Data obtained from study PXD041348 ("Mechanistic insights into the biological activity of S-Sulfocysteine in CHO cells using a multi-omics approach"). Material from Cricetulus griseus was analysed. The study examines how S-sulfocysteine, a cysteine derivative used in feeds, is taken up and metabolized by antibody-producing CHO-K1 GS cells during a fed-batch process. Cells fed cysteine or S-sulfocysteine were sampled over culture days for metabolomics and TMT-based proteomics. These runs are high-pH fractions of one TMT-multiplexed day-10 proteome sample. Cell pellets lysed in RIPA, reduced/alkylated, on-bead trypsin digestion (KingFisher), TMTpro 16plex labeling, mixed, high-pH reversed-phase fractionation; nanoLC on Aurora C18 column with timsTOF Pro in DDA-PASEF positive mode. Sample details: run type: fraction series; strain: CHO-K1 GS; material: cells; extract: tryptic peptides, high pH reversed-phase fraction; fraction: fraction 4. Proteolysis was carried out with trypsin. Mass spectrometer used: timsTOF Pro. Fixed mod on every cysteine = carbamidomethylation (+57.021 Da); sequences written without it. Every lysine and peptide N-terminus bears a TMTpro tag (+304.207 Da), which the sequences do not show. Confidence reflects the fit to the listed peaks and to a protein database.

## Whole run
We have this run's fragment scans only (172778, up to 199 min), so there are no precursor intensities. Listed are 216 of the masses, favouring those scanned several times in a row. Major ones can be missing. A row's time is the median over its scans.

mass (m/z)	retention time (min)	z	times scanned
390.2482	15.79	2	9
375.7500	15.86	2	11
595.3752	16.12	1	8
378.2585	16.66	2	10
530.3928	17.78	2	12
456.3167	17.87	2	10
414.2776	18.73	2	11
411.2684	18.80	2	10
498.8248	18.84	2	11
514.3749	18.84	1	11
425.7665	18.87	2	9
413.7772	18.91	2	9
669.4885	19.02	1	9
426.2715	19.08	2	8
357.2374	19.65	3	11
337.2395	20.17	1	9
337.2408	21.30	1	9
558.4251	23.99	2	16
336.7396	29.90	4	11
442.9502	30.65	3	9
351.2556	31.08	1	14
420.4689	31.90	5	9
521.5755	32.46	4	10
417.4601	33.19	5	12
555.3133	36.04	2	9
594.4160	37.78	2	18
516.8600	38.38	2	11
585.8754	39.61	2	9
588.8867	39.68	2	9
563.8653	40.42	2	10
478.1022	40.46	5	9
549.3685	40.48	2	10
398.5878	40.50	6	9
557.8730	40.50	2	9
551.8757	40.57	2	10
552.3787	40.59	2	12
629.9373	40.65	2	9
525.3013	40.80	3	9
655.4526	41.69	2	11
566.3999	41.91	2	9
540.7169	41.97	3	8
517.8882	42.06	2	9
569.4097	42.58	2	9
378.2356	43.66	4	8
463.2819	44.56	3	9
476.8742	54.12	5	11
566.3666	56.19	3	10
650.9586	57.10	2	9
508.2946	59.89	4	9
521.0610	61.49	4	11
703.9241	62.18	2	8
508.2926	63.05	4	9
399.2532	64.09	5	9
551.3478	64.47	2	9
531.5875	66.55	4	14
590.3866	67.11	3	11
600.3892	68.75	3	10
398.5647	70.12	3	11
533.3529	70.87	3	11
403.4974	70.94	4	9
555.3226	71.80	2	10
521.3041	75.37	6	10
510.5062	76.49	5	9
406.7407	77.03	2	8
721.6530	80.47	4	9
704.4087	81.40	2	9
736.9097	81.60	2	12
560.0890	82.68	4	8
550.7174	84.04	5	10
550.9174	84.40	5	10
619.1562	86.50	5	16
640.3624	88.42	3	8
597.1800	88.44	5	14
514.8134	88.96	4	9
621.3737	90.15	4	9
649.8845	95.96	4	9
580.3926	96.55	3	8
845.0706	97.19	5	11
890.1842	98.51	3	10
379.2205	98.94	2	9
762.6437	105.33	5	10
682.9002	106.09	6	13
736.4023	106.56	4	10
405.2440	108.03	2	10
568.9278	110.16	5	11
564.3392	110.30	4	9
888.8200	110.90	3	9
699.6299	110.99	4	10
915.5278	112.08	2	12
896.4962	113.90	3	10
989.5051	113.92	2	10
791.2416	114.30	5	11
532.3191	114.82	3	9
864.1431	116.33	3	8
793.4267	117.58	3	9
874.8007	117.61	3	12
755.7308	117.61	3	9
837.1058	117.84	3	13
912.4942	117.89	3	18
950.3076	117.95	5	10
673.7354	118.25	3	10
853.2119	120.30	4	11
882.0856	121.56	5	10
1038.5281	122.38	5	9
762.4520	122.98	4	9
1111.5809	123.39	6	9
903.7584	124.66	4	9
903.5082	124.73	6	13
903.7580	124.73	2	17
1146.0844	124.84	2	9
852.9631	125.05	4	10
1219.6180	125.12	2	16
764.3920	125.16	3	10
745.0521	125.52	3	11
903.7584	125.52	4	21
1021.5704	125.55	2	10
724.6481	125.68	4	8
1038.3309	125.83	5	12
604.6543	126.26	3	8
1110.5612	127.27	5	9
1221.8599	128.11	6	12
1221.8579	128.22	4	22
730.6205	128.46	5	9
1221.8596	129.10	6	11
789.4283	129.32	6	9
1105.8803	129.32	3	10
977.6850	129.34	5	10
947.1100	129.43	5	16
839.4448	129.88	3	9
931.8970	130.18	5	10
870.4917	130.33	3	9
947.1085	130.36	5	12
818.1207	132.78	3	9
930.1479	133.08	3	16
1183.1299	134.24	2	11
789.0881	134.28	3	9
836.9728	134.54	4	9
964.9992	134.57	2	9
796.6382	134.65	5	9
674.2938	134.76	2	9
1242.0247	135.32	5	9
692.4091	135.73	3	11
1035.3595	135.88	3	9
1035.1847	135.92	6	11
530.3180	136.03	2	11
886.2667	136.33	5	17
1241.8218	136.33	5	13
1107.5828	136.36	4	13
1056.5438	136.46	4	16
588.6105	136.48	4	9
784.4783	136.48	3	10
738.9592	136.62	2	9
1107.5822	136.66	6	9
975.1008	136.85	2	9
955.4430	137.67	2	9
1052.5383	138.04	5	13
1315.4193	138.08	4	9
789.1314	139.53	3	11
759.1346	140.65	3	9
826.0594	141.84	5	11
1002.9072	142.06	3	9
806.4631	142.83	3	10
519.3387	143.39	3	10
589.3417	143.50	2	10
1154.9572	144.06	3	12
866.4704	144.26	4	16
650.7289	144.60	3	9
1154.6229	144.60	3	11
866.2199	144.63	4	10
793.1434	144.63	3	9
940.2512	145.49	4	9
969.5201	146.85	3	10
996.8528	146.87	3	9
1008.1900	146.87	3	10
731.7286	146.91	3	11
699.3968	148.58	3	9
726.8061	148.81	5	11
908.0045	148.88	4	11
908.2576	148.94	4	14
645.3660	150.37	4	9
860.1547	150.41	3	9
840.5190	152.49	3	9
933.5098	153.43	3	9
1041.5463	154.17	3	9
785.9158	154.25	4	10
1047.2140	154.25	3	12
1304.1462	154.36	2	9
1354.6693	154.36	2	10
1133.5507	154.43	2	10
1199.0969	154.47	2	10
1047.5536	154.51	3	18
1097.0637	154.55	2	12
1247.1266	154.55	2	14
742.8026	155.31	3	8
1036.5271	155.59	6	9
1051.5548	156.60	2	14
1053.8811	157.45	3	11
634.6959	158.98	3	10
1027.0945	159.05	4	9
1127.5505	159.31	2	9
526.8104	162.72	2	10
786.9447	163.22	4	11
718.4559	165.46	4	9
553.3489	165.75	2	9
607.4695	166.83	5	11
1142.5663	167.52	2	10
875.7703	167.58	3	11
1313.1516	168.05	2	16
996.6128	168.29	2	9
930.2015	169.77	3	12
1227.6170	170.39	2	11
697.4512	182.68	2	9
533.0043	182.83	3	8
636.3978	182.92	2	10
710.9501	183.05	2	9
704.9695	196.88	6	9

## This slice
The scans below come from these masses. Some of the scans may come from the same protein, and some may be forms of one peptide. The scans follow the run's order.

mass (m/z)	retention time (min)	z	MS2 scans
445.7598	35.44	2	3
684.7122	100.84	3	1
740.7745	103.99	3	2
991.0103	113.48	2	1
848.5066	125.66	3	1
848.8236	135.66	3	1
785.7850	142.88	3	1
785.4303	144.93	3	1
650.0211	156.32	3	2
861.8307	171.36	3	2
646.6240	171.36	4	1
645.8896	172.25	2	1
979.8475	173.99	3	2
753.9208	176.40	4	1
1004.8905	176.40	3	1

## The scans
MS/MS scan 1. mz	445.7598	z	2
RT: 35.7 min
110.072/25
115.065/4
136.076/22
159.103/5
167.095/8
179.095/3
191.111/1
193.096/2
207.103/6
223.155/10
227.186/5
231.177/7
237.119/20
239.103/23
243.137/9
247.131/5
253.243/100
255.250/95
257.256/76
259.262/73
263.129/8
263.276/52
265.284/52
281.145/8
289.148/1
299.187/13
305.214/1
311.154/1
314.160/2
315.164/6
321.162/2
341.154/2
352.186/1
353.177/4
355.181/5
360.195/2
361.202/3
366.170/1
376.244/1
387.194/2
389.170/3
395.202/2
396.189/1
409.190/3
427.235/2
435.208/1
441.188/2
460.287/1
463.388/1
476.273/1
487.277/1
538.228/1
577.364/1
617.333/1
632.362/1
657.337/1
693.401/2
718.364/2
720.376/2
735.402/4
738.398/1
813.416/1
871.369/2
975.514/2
Identified fragments: none made
Match: no reliable match

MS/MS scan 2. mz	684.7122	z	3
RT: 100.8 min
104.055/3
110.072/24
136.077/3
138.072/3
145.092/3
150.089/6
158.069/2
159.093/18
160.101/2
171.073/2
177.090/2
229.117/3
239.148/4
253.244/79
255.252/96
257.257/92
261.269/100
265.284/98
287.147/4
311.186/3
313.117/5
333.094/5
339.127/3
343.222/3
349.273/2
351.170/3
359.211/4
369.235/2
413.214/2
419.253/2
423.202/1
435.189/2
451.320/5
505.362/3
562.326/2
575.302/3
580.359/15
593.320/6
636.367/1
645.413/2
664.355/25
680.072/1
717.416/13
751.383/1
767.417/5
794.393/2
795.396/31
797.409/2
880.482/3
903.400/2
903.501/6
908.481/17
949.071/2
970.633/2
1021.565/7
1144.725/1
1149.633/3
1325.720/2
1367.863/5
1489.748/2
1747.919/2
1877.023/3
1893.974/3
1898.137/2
Identified fragments: Imm-M = 104.055, Imm-H = 110.072, Imm-W = 159.093, y3^2 = 359.211, b1 = 419.253, y1 = 451.320, b3-18 = 575.302, y2 = 580.359, b3 = 593.320, b4 = 664.355, y3 = 717.416, b5 = 795.396, a6 = 880.482, y4 = 903.501, b6 = 908.481, b7 = 1021.565, b8 = 1149.633
Match: NSSAMLLQWHEK
ID confidence: 0.99
Lower-ranked matches: none
From: Actin-related protein 2/3 complex subunit 5 (Arpc5, A0A8C2QE95)

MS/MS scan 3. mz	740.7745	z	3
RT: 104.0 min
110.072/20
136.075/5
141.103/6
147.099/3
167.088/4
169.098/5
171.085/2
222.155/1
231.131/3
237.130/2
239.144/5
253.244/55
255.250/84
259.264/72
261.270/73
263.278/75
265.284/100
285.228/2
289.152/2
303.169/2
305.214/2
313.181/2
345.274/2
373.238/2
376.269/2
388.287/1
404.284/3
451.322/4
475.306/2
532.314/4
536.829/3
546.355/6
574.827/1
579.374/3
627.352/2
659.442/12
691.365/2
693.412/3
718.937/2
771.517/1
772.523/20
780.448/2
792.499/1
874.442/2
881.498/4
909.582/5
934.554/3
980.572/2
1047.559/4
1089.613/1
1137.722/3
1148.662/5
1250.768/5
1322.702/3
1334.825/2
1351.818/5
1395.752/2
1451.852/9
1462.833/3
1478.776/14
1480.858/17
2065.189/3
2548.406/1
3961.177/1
Identified fragments: Imm-H = 110.072, Imm-Y = 136.075, intact tag = 305.214, y1 = 451.322, b7^2 = 536.829, b3 = 546.355, y9^2 = 574.827, y3 = 579.374, b4 = 659.442, y4 = 693.412, b5 = 772.523, y5 = 780.448, y6 = 881.498, b6 = 909.582, y7 = 980.572, y9 = 1148.662
Match: AVAILHYPAVTSNGAK
ID confidence: 0.90
Lower-ranked matches: none
From: Cbp/p300-interacting transactivator 1 (Cited1, A0A8C2QMW2)

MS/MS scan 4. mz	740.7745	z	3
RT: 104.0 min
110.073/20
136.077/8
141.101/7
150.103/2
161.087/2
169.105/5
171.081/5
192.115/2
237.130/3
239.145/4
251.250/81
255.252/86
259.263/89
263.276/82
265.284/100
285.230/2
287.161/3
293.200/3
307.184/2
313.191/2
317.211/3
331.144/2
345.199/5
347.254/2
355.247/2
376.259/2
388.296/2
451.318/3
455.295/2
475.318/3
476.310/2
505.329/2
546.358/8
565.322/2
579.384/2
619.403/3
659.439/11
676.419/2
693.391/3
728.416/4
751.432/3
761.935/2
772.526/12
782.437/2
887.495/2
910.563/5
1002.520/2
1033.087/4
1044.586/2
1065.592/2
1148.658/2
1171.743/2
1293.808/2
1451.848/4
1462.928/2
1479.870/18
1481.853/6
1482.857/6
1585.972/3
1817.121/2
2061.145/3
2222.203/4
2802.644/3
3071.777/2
Same precursor as scan 3 and at about the same time. The peaks in common include scan 3's b3, b4, b5, y1, y3 and y9.
Identified fragments: Imm-H = 110.073, Imm-Y = 136.077, y1 = 451.318, b6^2 = 455.295, b2 = 475.318, y2-17 = 505.329, b3 = 546.358, y3 = 579.384, b4 = 659.439, b5 = 772.526, y9 = 1148.658
Match: AVAILHYPAVTSNGAK
ID confidence: 0.90
Lower-ranked matches: none
From: Cbp/p300-interacting transactivator 1 (Cited1, A0A8C2QMW2)

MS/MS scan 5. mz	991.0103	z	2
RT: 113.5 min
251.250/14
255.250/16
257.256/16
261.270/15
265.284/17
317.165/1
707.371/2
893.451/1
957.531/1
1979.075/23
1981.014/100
Identified fragments: b3 = 707.371, b4 = 893.451, y7 = 957.531, prec = 1981.014
Match: CIEWMGGAGYTK
ID confidence: 0.90
Lower-ranked matches: none
From: Short/branched chain specific acyl-CoA dehydrogenase, mitochondrial (Acadsb, A0A061IBC7)

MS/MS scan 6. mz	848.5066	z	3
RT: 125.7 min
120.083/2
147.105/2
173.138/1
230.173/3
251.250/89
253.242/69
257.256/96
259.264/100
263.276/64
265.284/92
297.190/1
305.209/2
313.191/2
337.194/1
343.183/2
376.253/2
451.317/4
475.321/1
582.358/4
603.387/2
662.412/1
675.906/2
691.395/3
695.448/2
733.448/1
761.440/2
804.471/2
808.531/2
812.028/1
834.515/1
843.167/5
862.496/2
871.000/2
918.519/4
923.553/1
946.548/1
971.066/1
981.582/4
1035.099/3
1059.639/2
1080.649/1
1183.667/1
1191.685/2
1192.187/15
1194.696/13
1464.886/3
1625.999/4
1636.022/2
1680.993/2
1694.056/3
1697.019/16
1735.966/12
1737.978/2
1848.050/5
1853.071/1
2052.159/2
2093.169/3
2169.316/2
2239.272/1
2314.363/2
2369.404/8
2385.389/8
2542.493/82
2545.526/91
Identified fragments: b1 = 376.253, y1 = 451.317, b2 = 475.321, y2 = 582.358, b3 = 603.387, b7^2 = 675.906, y3 = 695.448, b9^2 = 761.440, y4 = 808.531, y10-17^2 = 862.496, y10^2 = 871.000, b6 = 918.519, y5 = 923.553, y12^2 = 971.066, b13^2 = 981.582, y13^2 = 1035.099, b8 = 1464.886, y9 = 1625.999, b11 = 1735.966, y13-17 = 2052.159, b14 = 2093.169
Match: AVQSLDKNGVDLLMK
ID confidence: 0.90
Lower-ranked matches: none
From: Actin-related protein 2/3 complex subunit 5 (Arpc5, A0A8C2QE95)

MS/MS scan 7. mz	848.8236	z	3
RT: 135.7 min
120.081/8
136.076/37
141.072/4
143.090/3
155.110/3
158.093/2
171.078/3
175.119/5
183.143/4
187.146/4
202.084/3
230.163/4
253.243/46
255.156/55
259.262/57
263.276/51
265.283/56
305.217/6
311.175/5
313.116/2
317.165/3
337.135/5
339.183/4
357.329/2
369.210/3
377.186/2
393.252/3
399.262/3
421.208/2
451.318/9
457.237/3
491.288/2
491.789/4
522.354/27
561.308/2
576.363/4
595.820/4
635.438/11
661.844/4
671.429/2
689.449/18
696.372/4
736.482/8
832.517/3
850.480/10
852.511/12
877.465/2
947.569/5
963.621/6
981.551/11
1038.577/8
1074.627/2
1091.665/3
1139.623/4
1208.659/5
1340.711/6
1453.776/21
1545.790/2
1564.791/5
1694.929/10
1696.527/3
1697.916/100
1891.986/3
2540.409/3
Identified fragments: Imm-Y = 136.076, y1 = 451.318, int QLNT = 457.237, y2 = 522.354, b3 = 576.363, y3 = 635.438, b4-18 = 671.429, b4 = 689.449, y4 = 736.482, y5-18 = 832.517, b5 = 852.511, y6 = 963.621, b6 = 981.551, b7 = 1038.577, y7 = 1091.665, b8 = 1139.623, b10 = 1340.711, b11 = 1453.776, b12-17 = 1564.791, b13 = 1694.929, b15-18 = 1891.986
Match: IGTIYEGTSNIQLNTIAK
ID confidence: 0.99
Lower-ranked matches: none
From: Short/branched chain specific acyl-CoA dehydrogenase, mitochondrial (Acadsb, A0A061IBC7)

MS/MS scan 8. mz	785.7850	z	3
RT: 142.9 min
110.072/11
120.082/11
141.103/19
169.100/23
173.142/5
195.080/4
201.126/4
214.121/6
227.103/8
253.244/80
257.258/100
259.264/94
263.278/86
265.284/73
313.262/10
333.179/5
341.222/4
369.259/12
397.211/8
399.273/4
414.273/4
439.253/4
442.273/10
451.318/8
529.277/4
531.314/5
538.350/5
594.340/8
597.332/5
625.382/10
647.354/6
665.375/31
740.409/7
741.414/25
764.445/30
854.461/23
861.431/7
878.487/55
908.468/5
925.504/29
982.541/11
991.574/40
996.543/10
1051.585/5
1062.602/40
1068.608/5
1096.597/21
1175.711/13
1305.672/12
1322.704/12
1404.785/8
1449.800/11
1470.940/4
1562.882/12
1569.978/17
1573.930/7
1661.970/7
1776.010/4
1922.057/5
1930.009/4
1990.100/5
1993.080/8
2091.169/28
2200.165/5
Identified fragments: y1 = 451.318, y2 = 538.350, b3 = 594.340, y3 = 625.382, b4 = 665.375, y4 = 740.409, b5 = 764.445, y5 = 854.461, b6 = 878.487, y6-17 = 908.468, y6 = 925.504, y17^2 = 982.541, b7 = 991.574, b8 = 1062.602, b9 = 1175.711
Match: STTAVNLALALAANDSSK
ID confidence: 0.99
Lower-ranked matches: none
From: Iron-sulfur cluster transfer protein NUBPL (LOC100760955, A0A8C2LGH1)

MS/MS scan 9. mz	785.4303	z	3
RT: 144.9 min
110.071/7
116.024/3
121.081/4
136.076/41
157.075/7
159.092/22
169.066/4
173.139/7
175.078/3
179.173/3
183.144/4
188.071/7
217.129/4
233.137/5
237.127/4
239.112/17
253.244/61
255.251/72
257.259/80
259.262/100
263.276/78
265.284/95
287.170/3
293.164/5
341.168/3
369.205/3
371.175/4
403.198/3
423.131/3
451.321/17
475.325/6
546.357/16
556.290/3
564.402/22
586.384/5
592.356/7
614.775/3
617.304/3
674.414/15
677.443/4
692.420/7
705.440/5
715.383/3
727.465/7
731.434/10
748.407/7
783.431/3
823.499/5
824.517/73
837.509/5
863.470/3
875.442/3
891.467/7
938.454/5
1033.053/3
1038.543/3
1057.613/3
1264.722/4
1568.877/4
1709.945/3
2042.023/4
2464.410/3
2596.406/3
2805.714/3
Identified fragments: Imm-Y = 136.076, int CFD = 423.131, y1 = 451.321, b2 = 475.325, b3 = 546.357, y2 = 564.402, y7-18^2 = 592.356, b4 = 674.414, y3 = 727.465, b5 = 731.434, y4 = 824.517, a6 = 863.470, b6 = 891.467, b7 = 1038.543
Match: GLAQGCFDYTIPYIK
ID confidence: 0.99
Lower-ranked matches: none
From: Short/branched chain specific acyl-CoA dehydrogenase, mitochondrial (Acadsb, A0A061IBC7)

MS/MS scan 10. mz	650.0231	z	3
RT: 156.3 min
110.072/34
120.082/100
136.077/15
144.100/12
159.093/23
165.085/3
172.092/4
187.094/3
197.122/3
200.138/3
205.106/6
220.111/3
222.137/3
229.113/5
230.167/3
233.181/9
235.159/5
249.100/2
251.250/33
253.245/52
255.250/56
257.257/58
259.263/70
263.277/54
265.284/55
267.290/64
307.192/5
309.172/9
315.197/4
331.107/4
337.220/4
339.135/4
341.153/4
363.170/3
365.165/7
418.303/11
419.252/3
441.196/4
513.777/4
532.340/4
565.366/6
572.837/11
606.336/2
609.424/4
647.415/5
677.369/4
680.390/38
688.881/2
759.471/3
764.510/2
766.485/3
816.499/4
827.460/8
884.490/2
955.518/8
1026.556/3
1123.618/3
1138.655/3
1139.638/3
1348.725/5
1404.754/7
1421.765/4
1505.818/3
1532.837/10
Identified fragments: Imm-H = 110.072, Imm-F = 120.082, b2 = 565.366, b3 = 680.390, b4 = 827.460, b5 = 955.518, b6 = 1026.556, b7 = 1139.638, b9 = 1404.754
Match: IFDFQALQHQVAQV
ID confidence: 0.85
Lower-ranked matches: none
From: Short/branched chain specific acyl-CoA dehydrogenase, mitochondrial (Acadsb, A0A061IBC7)

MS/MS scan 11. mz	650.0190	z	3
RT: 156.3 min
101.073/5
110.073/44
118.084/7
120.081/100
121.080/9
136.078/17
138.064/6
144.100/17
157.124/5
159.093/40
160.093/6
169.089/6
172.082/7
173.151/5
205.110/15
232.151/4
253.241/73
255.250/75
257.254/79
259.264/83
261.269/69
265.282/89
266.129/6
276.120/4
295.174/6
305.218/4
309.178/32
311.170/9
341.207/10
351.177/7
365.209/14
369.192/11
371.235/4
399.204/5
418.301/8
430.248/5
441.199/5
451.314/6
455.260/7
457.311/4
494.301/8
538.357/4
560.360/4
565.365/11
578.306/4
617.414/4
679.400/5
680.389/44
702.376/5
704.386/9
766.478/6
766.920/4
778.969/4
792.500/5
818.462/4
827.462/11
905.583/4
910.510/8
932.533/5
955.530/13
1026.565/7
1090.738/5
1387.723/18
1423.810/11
Identified fragments: Imm-H = 110.073, y1 = 118.084, Imm-F = 120.081, intact tag = 305.218, b1 = 418.301, b2 = 565.365, b3 = 680.389, b10^2 = 766.920, b4 = 827.462, b5 = 955.530, b6 = 1026.565, b9-17 = 1387.723
Match: IFDFQALQHQVAQV
ID confidence: 0.25
Lower-ranked matches: none
From: Short/branched chain specific acyl-CoA dehydrogenase, mitochondrial (Acadsb, A0A061IBC7), if the peptide is right

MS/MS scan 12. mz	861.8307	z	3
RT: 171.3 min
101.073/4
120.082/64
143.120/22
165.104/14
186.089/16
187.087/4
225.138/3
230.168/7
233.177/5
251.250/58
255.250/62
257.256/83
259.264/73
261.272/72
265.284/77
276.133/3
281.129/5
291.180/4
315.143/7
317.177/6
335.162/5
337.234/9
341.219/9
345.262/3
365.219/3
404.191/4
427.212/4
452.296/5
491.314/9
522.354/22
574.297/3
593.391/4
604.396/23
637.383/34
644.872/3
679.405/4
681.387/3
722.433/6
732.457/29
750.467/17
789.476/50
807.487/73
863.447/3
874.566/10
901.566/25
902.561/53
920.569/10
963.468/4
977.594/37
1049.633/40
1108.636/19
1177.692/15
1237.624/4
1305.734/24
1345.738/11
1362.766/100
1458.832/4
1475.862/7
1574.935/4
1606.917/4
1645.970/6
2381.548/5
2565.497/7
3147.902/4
Identified fragments: Imm-F = 120.082, int QG = 186.089, int FQ = 276.133, int VIQ = 341.219, int FQQ = 404.191, b2 = 491.314, y2 = 522.354, b3 = 604.396, y3 = 637.383, b4 = 732.457, y4 = 750.467, b5 = 789.476, y5 = 807.487, a6 = 874.566, b6 = 902.561, y6 = 920.569, y7 = 977.594, b7 = 1049.633, y8 = 1108.636, b8 = 1177.692, b9 = 1305.734, b10-17 = 1345.738, b10 = 1362.766, b11-17 = 1458.832, b11 = 1475.862
Match: SVIQGLFQQGLMGIGIDAK
ID confidence: 0.99
Lower-ranked matches: none
From: Short/branched chain specific acyl-CoA dehydrogenase, mitochondrial (Acadsb, A0A061IBC7)

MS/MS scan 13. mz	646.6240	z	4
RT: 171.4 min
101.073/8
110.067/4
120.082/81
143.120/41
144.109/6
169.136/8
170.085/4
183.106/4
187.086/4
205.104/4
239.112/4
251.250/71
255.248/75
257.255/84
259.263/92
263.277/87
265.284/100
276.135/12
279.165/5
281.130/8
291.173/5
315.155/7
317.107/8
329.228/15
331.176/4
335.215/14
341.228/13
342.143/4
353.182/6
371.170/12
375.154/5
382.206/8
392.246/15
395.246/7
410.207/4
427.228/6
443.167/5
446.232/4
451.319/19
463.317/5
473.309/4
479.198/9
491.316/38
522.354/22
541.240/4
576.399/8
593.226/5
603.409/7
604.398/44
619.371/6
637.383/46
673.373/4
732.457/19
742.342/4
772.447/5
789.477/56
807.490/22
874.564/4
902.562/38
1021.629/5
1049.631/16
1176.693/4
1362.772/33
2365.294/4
Same neutral mass as scan 12, at another charge and at about the same time. Shared peaks include that scan's b4, b5, b6, b7, b10, y2, y3 and y5.
Identified fragments: Imm-F = 120.082, b1 = 392.246, y5-18^2 = 395.246, int QQGL = 427.228, y1 = 451.319, a2 = 463.317, b2-18 = 473.309, b2 = 491.316, y2 = 522.354, a3 = 576.399, b3 = 604.398, y3-18 = 619.371, y3 = 637.383, b4 = 732.457, b5-17 = 772.447, b5 = 789.477, y5 = 807.490, a6 = 874.564, b6 = 902.562, a7 = 1021.629, b7 = 1049.631, b10 = 1362.772
Match: SVIQGLFQQGLMGIGIDAK
ID confidence: 0.99
Lower-ranked matches: none
From: Short/branched chain specific acyl-CoA dehydrogenase, mitochondrial (Acadsb, A0A061IBC7)

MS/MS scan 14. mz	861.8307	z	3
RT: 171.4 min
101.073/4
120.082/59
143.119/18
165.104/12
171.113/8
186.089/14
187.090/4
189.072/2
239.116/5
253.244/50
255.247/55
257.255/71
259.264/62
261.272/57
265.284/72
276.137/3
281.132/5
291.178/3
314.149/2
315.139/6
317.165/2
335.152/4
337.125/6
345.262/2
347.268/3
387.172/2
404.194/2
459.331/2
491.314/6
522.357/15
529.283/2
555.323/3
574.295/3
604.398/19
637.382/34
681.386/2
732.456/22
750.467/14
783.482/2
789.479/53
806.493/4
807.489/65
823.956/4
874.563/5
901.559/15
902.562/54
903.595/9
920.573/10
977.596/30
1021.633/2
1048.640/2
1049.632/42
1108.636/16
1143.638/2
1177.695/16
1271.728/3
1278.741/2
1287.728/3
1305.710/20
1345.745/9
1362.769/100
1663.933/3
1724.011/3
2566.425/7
The same precursor as scan 12 and at about the same time. The peaks in common include that scan's b10, y2, y3, y4, y5, y6, y7 and y8.
Identified fragments: Imm-F = 120.082, int GL-28 = 143.119, int GL = 171.113, int QG = 186.089, int QG+i = 187.090, int FQQ = 404.194, b2 = 491.314, y2 = 522.357, b3 = 604.398, y3 = 637.382, b4 = 732.456, y4 = 750.467, b5 = 789.479, y5 = 807.489, a6 = 874.563, b6 = 902.562, y6 = 920.573, y7 = 977.596, a7 = 1021.633, b7 = 1049.632, y8 = 1108.636, b8 = 1177.695, y10 = 1278.741, b9-18 = 1287.728, b10-17 = 1345.745, b10 = 1362.769
Match: SVIQGLFQQGLMGIGIDAK
ID confidence: 0.99
Lower-ranked matches: none
From: Short/branched chain specific acyl-CoA dehydrogenase, mitochondrial (Acadsb, A0A061IBC7)

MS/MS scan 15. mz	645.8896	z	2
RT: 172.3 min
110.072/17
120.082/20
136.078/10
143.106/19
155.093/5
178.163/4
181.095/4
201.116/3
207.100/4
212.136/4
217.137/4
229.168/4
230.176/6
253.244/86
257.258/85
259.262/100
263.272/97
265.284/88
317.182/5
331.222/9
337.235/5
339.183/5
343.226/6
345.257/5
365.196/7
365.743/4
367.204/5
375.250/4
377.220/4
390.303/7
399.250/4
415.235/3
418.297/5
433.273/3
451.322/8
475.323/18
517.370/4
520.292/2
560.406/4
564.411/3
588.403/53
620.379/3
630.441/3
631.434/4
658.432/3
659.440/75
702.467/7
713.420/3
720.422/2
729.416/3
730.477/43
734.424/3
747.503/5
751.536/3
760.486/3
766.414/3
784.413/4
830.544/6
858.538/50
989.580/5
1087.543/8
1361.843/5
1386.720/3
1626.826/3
Identified fragments: a1 = 390.303, y4-18 = 415.235, b1 = 418.297, b2 = 475.323, a3 = 560.406, b3 = 588.403, b4 = 659.440, b5 = 730.477, a6 = 830.544, b6 = 858.538, b7 = 989.580
Match: IGIAAQMLGL
ID confidence: 0.99
Lower-ranked matches: none
From: Short/branched chain specific acyl-CoA dehydrogenase, mitochondrial (Acadsb, A0A061IBC7)

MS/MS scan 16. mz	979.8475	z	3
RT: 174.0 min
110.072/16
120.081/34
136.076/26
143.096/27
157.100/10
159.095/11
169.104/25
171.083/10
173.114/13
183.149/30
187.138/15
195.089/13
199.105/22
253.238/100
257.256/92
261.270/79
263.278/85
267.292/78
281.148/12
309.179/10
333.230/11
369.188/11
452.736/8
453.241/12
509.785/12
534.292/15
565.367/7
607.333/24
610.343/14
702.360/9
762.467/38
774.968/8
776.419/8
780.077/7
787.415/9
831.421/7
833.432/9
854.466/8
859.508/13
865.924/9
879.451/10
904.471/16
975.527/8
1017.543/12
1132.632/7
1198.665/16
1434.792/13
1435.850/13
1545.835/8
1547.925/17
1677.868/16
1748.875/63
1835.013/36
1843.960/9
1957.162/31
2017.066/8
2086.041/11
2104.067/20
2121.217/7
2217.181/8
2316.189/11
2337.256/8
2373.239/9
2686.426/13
Identified fragments: Imm-F = 120.081, b3 = 607.333, y7 = 787.415, b5 = 833.432, b6 = 904.471, b7 = 1017.543, b13 = 1677.868, b14 = 1748.875, b15-18 = 1843.960, y19-17 = 2017.066, b23-17 = 2686.426
Match: SSQPEALLSMTNNALAFAPLQTLTD
ID confidence: 0.75
Lower-ranked matches: none
From: Short/branched chain specific acyl-CoA dehydrogenase, mitochondrial (Acadsb, A0A061IBC7), if the peptide is right

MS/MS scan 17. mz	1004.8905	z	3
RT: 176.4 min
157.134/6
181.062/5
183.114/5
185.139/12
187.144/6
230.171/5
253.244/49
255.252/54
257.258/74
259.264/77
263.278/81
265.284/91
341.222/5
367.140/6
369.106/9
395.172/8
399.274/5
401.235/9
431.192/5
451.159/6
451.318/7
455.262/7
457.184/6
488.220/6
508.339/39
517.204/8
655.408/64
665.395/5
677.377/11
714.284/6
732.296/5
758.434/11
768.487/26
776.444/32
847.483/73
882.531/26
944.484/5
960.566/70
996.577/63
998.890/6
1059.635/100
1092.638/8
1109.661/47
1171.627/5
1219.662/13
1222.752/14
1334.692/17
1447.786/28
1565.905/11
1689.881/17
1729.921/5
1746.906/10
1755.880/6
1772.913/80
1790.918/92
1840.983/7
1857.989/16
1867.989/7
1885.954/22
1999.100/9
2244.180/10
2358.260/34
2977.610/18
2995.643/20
Identified fragments: y1 = 451.318, int IINN = 455.262, y2 = 508.339, int CDIQ = 517.204, y3 = 655.408, b4 = 677.377, b5-18 = 758.434, y4 = 768.487, b5 = 776.444, b6 = 847.483, y5 = 882.531, b7 = 960.566, y6 = 996.577, prec-18^3 = 998.890, b8 = 1059.635, y7-17 = 1092.638, y7 = 1109.661, b9 = 1219.662, y8 = 1222.752, b10 = 1334.692, b11 = 1447.786, y11 = 1565.905, b13 = 1689.881, b14-18 = 1772.913, b14 = 1790.918, b16-18 = 1999.100, b19 = 2358.260
Match: VDASVALVCDIQNTIINNLFGK
ID confidence: 0.99
Lower-ranked matches: none
From: Short/branched chain specific acyl-CoA dehydrogenase, mitochondrial (Acadsb, A0A061IBC7)

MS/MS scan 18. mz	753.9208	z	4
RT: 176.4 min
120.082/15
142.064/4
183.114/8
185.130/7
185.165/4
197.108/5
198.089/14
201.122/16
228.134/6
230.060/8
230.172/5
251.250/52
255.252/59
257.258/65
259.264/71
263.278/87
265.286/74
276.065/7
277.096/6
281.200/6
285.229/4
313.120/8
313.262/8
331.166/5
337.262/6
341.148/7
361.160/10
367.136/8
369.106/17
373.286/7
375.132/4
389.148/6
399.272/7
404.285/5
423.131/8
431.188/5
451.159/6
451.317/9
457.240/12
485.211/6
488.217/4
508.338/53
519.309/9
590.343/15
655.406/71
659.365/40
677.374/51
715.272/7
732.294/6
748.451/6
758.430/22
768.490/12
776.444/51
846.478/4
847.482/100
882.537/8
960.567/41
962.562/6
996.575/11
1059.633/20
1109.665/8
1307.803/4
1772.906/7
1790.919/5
The same neutral mass as scan 17, at another charge and at about the same time. The peaks in common include that scan's b14, y1, y2, y3, y4, y5, y6 and y7.
Identified fragments: Imm-F = 120.082, int IN = 228.134, int CD = 276.065, int VCD = 375.132, int CDI = 389.148, b1 = 404.285, y1 = 451.317, int IQNT = 457.240, int LVCD = 488.217, y2 = 508.338, b2 = 519.309, b3 = 590.343, y3 = 655.406, b4-18 = 659.365, b4 = 677.374, a5 = 748.451, b5-18 = 758.430, y4 = 768.490, b5 = 776.444, b6 = 847.482, y5 = 882.537, b7 = 960.567, y6 = 996.575, b8 = 1059.633, y7 = 1109.665, b14-18 = 1772.906, b14 = 1790.919
Match: VDASVALVCDIQNTIINNLFGK
ID confidence: 0.99
Lower-ranked matches: none
From: Short/branched chain specific acyl-CoA dehydrogenase, mitochondrial (Acadsb, A0A061IBC7)

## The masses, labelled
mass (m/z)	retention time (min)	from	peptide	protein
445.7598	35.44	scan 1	no label	-
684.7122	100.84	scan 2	NSSAMLLQWHEK	Arpc5
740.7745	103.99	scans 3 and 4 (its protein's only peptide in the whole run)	AVAILHYPAVTSNGAK	Cited1 (rests on one peptide)
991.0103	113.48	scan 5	CIEWMGGAGYTK	Acadsb
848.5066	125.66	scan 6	AVQSLDKNGVDLLMK	Arpc5
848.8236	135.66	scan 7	IGTIYEGTSNIQLNTIAK	Acadsb
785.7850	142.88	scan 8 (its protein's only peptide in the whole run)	STTAVNLALALAANDSSK	Iron-sulfur cluster transfer protein NUBPL (A0A8C2LGH1) (rests on one peptide)
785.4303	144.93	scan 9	GLAQGCFDYTIPYIK	Acadsb
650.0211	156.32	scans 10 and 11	IFDFQALQHQVAQV	Acadsb
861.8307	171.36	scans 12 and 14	SVIQGLFQQGLMGIGIDAK	Acadsb
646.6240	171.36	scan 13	SVIQGLFQQGLMGIGIDAK	Acadsb
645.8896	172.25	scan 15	IGIAAQMLGL	Acadsb
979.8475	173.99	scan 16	SSQPEALLSMTNNALAFAPLQTLTD (uncertain)	Acadsb, if the peptide is right
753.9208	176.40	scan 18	VDASVALVCDIQNTIINNLFGK	Acadsb
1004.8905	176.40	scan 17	VDASVALVCDIQNTIINNLFGK	Acadsb

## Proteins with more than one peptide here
- Scans 2 and 6: 2 peptides of Actin-related protein 2/3 complex subunit 5 (Arpc5, A0A8C2QE95). These scans cover residues 94-108 and 120-131 of its 151 residues.
- Scans 5, 7, 9, 10, 12, 13, 14, 15, 17 and 18: 7 peptides of Short/branched chain specific acyl-CoA dehydrogenase, mitochondrial (Acadsb, A0A061IBC7). These scans cover residues 92-110, 131-152, 295-317, 326-339, 385-396 and 409-426 of its 432 residues. Scans 11 and 16 may belong here too.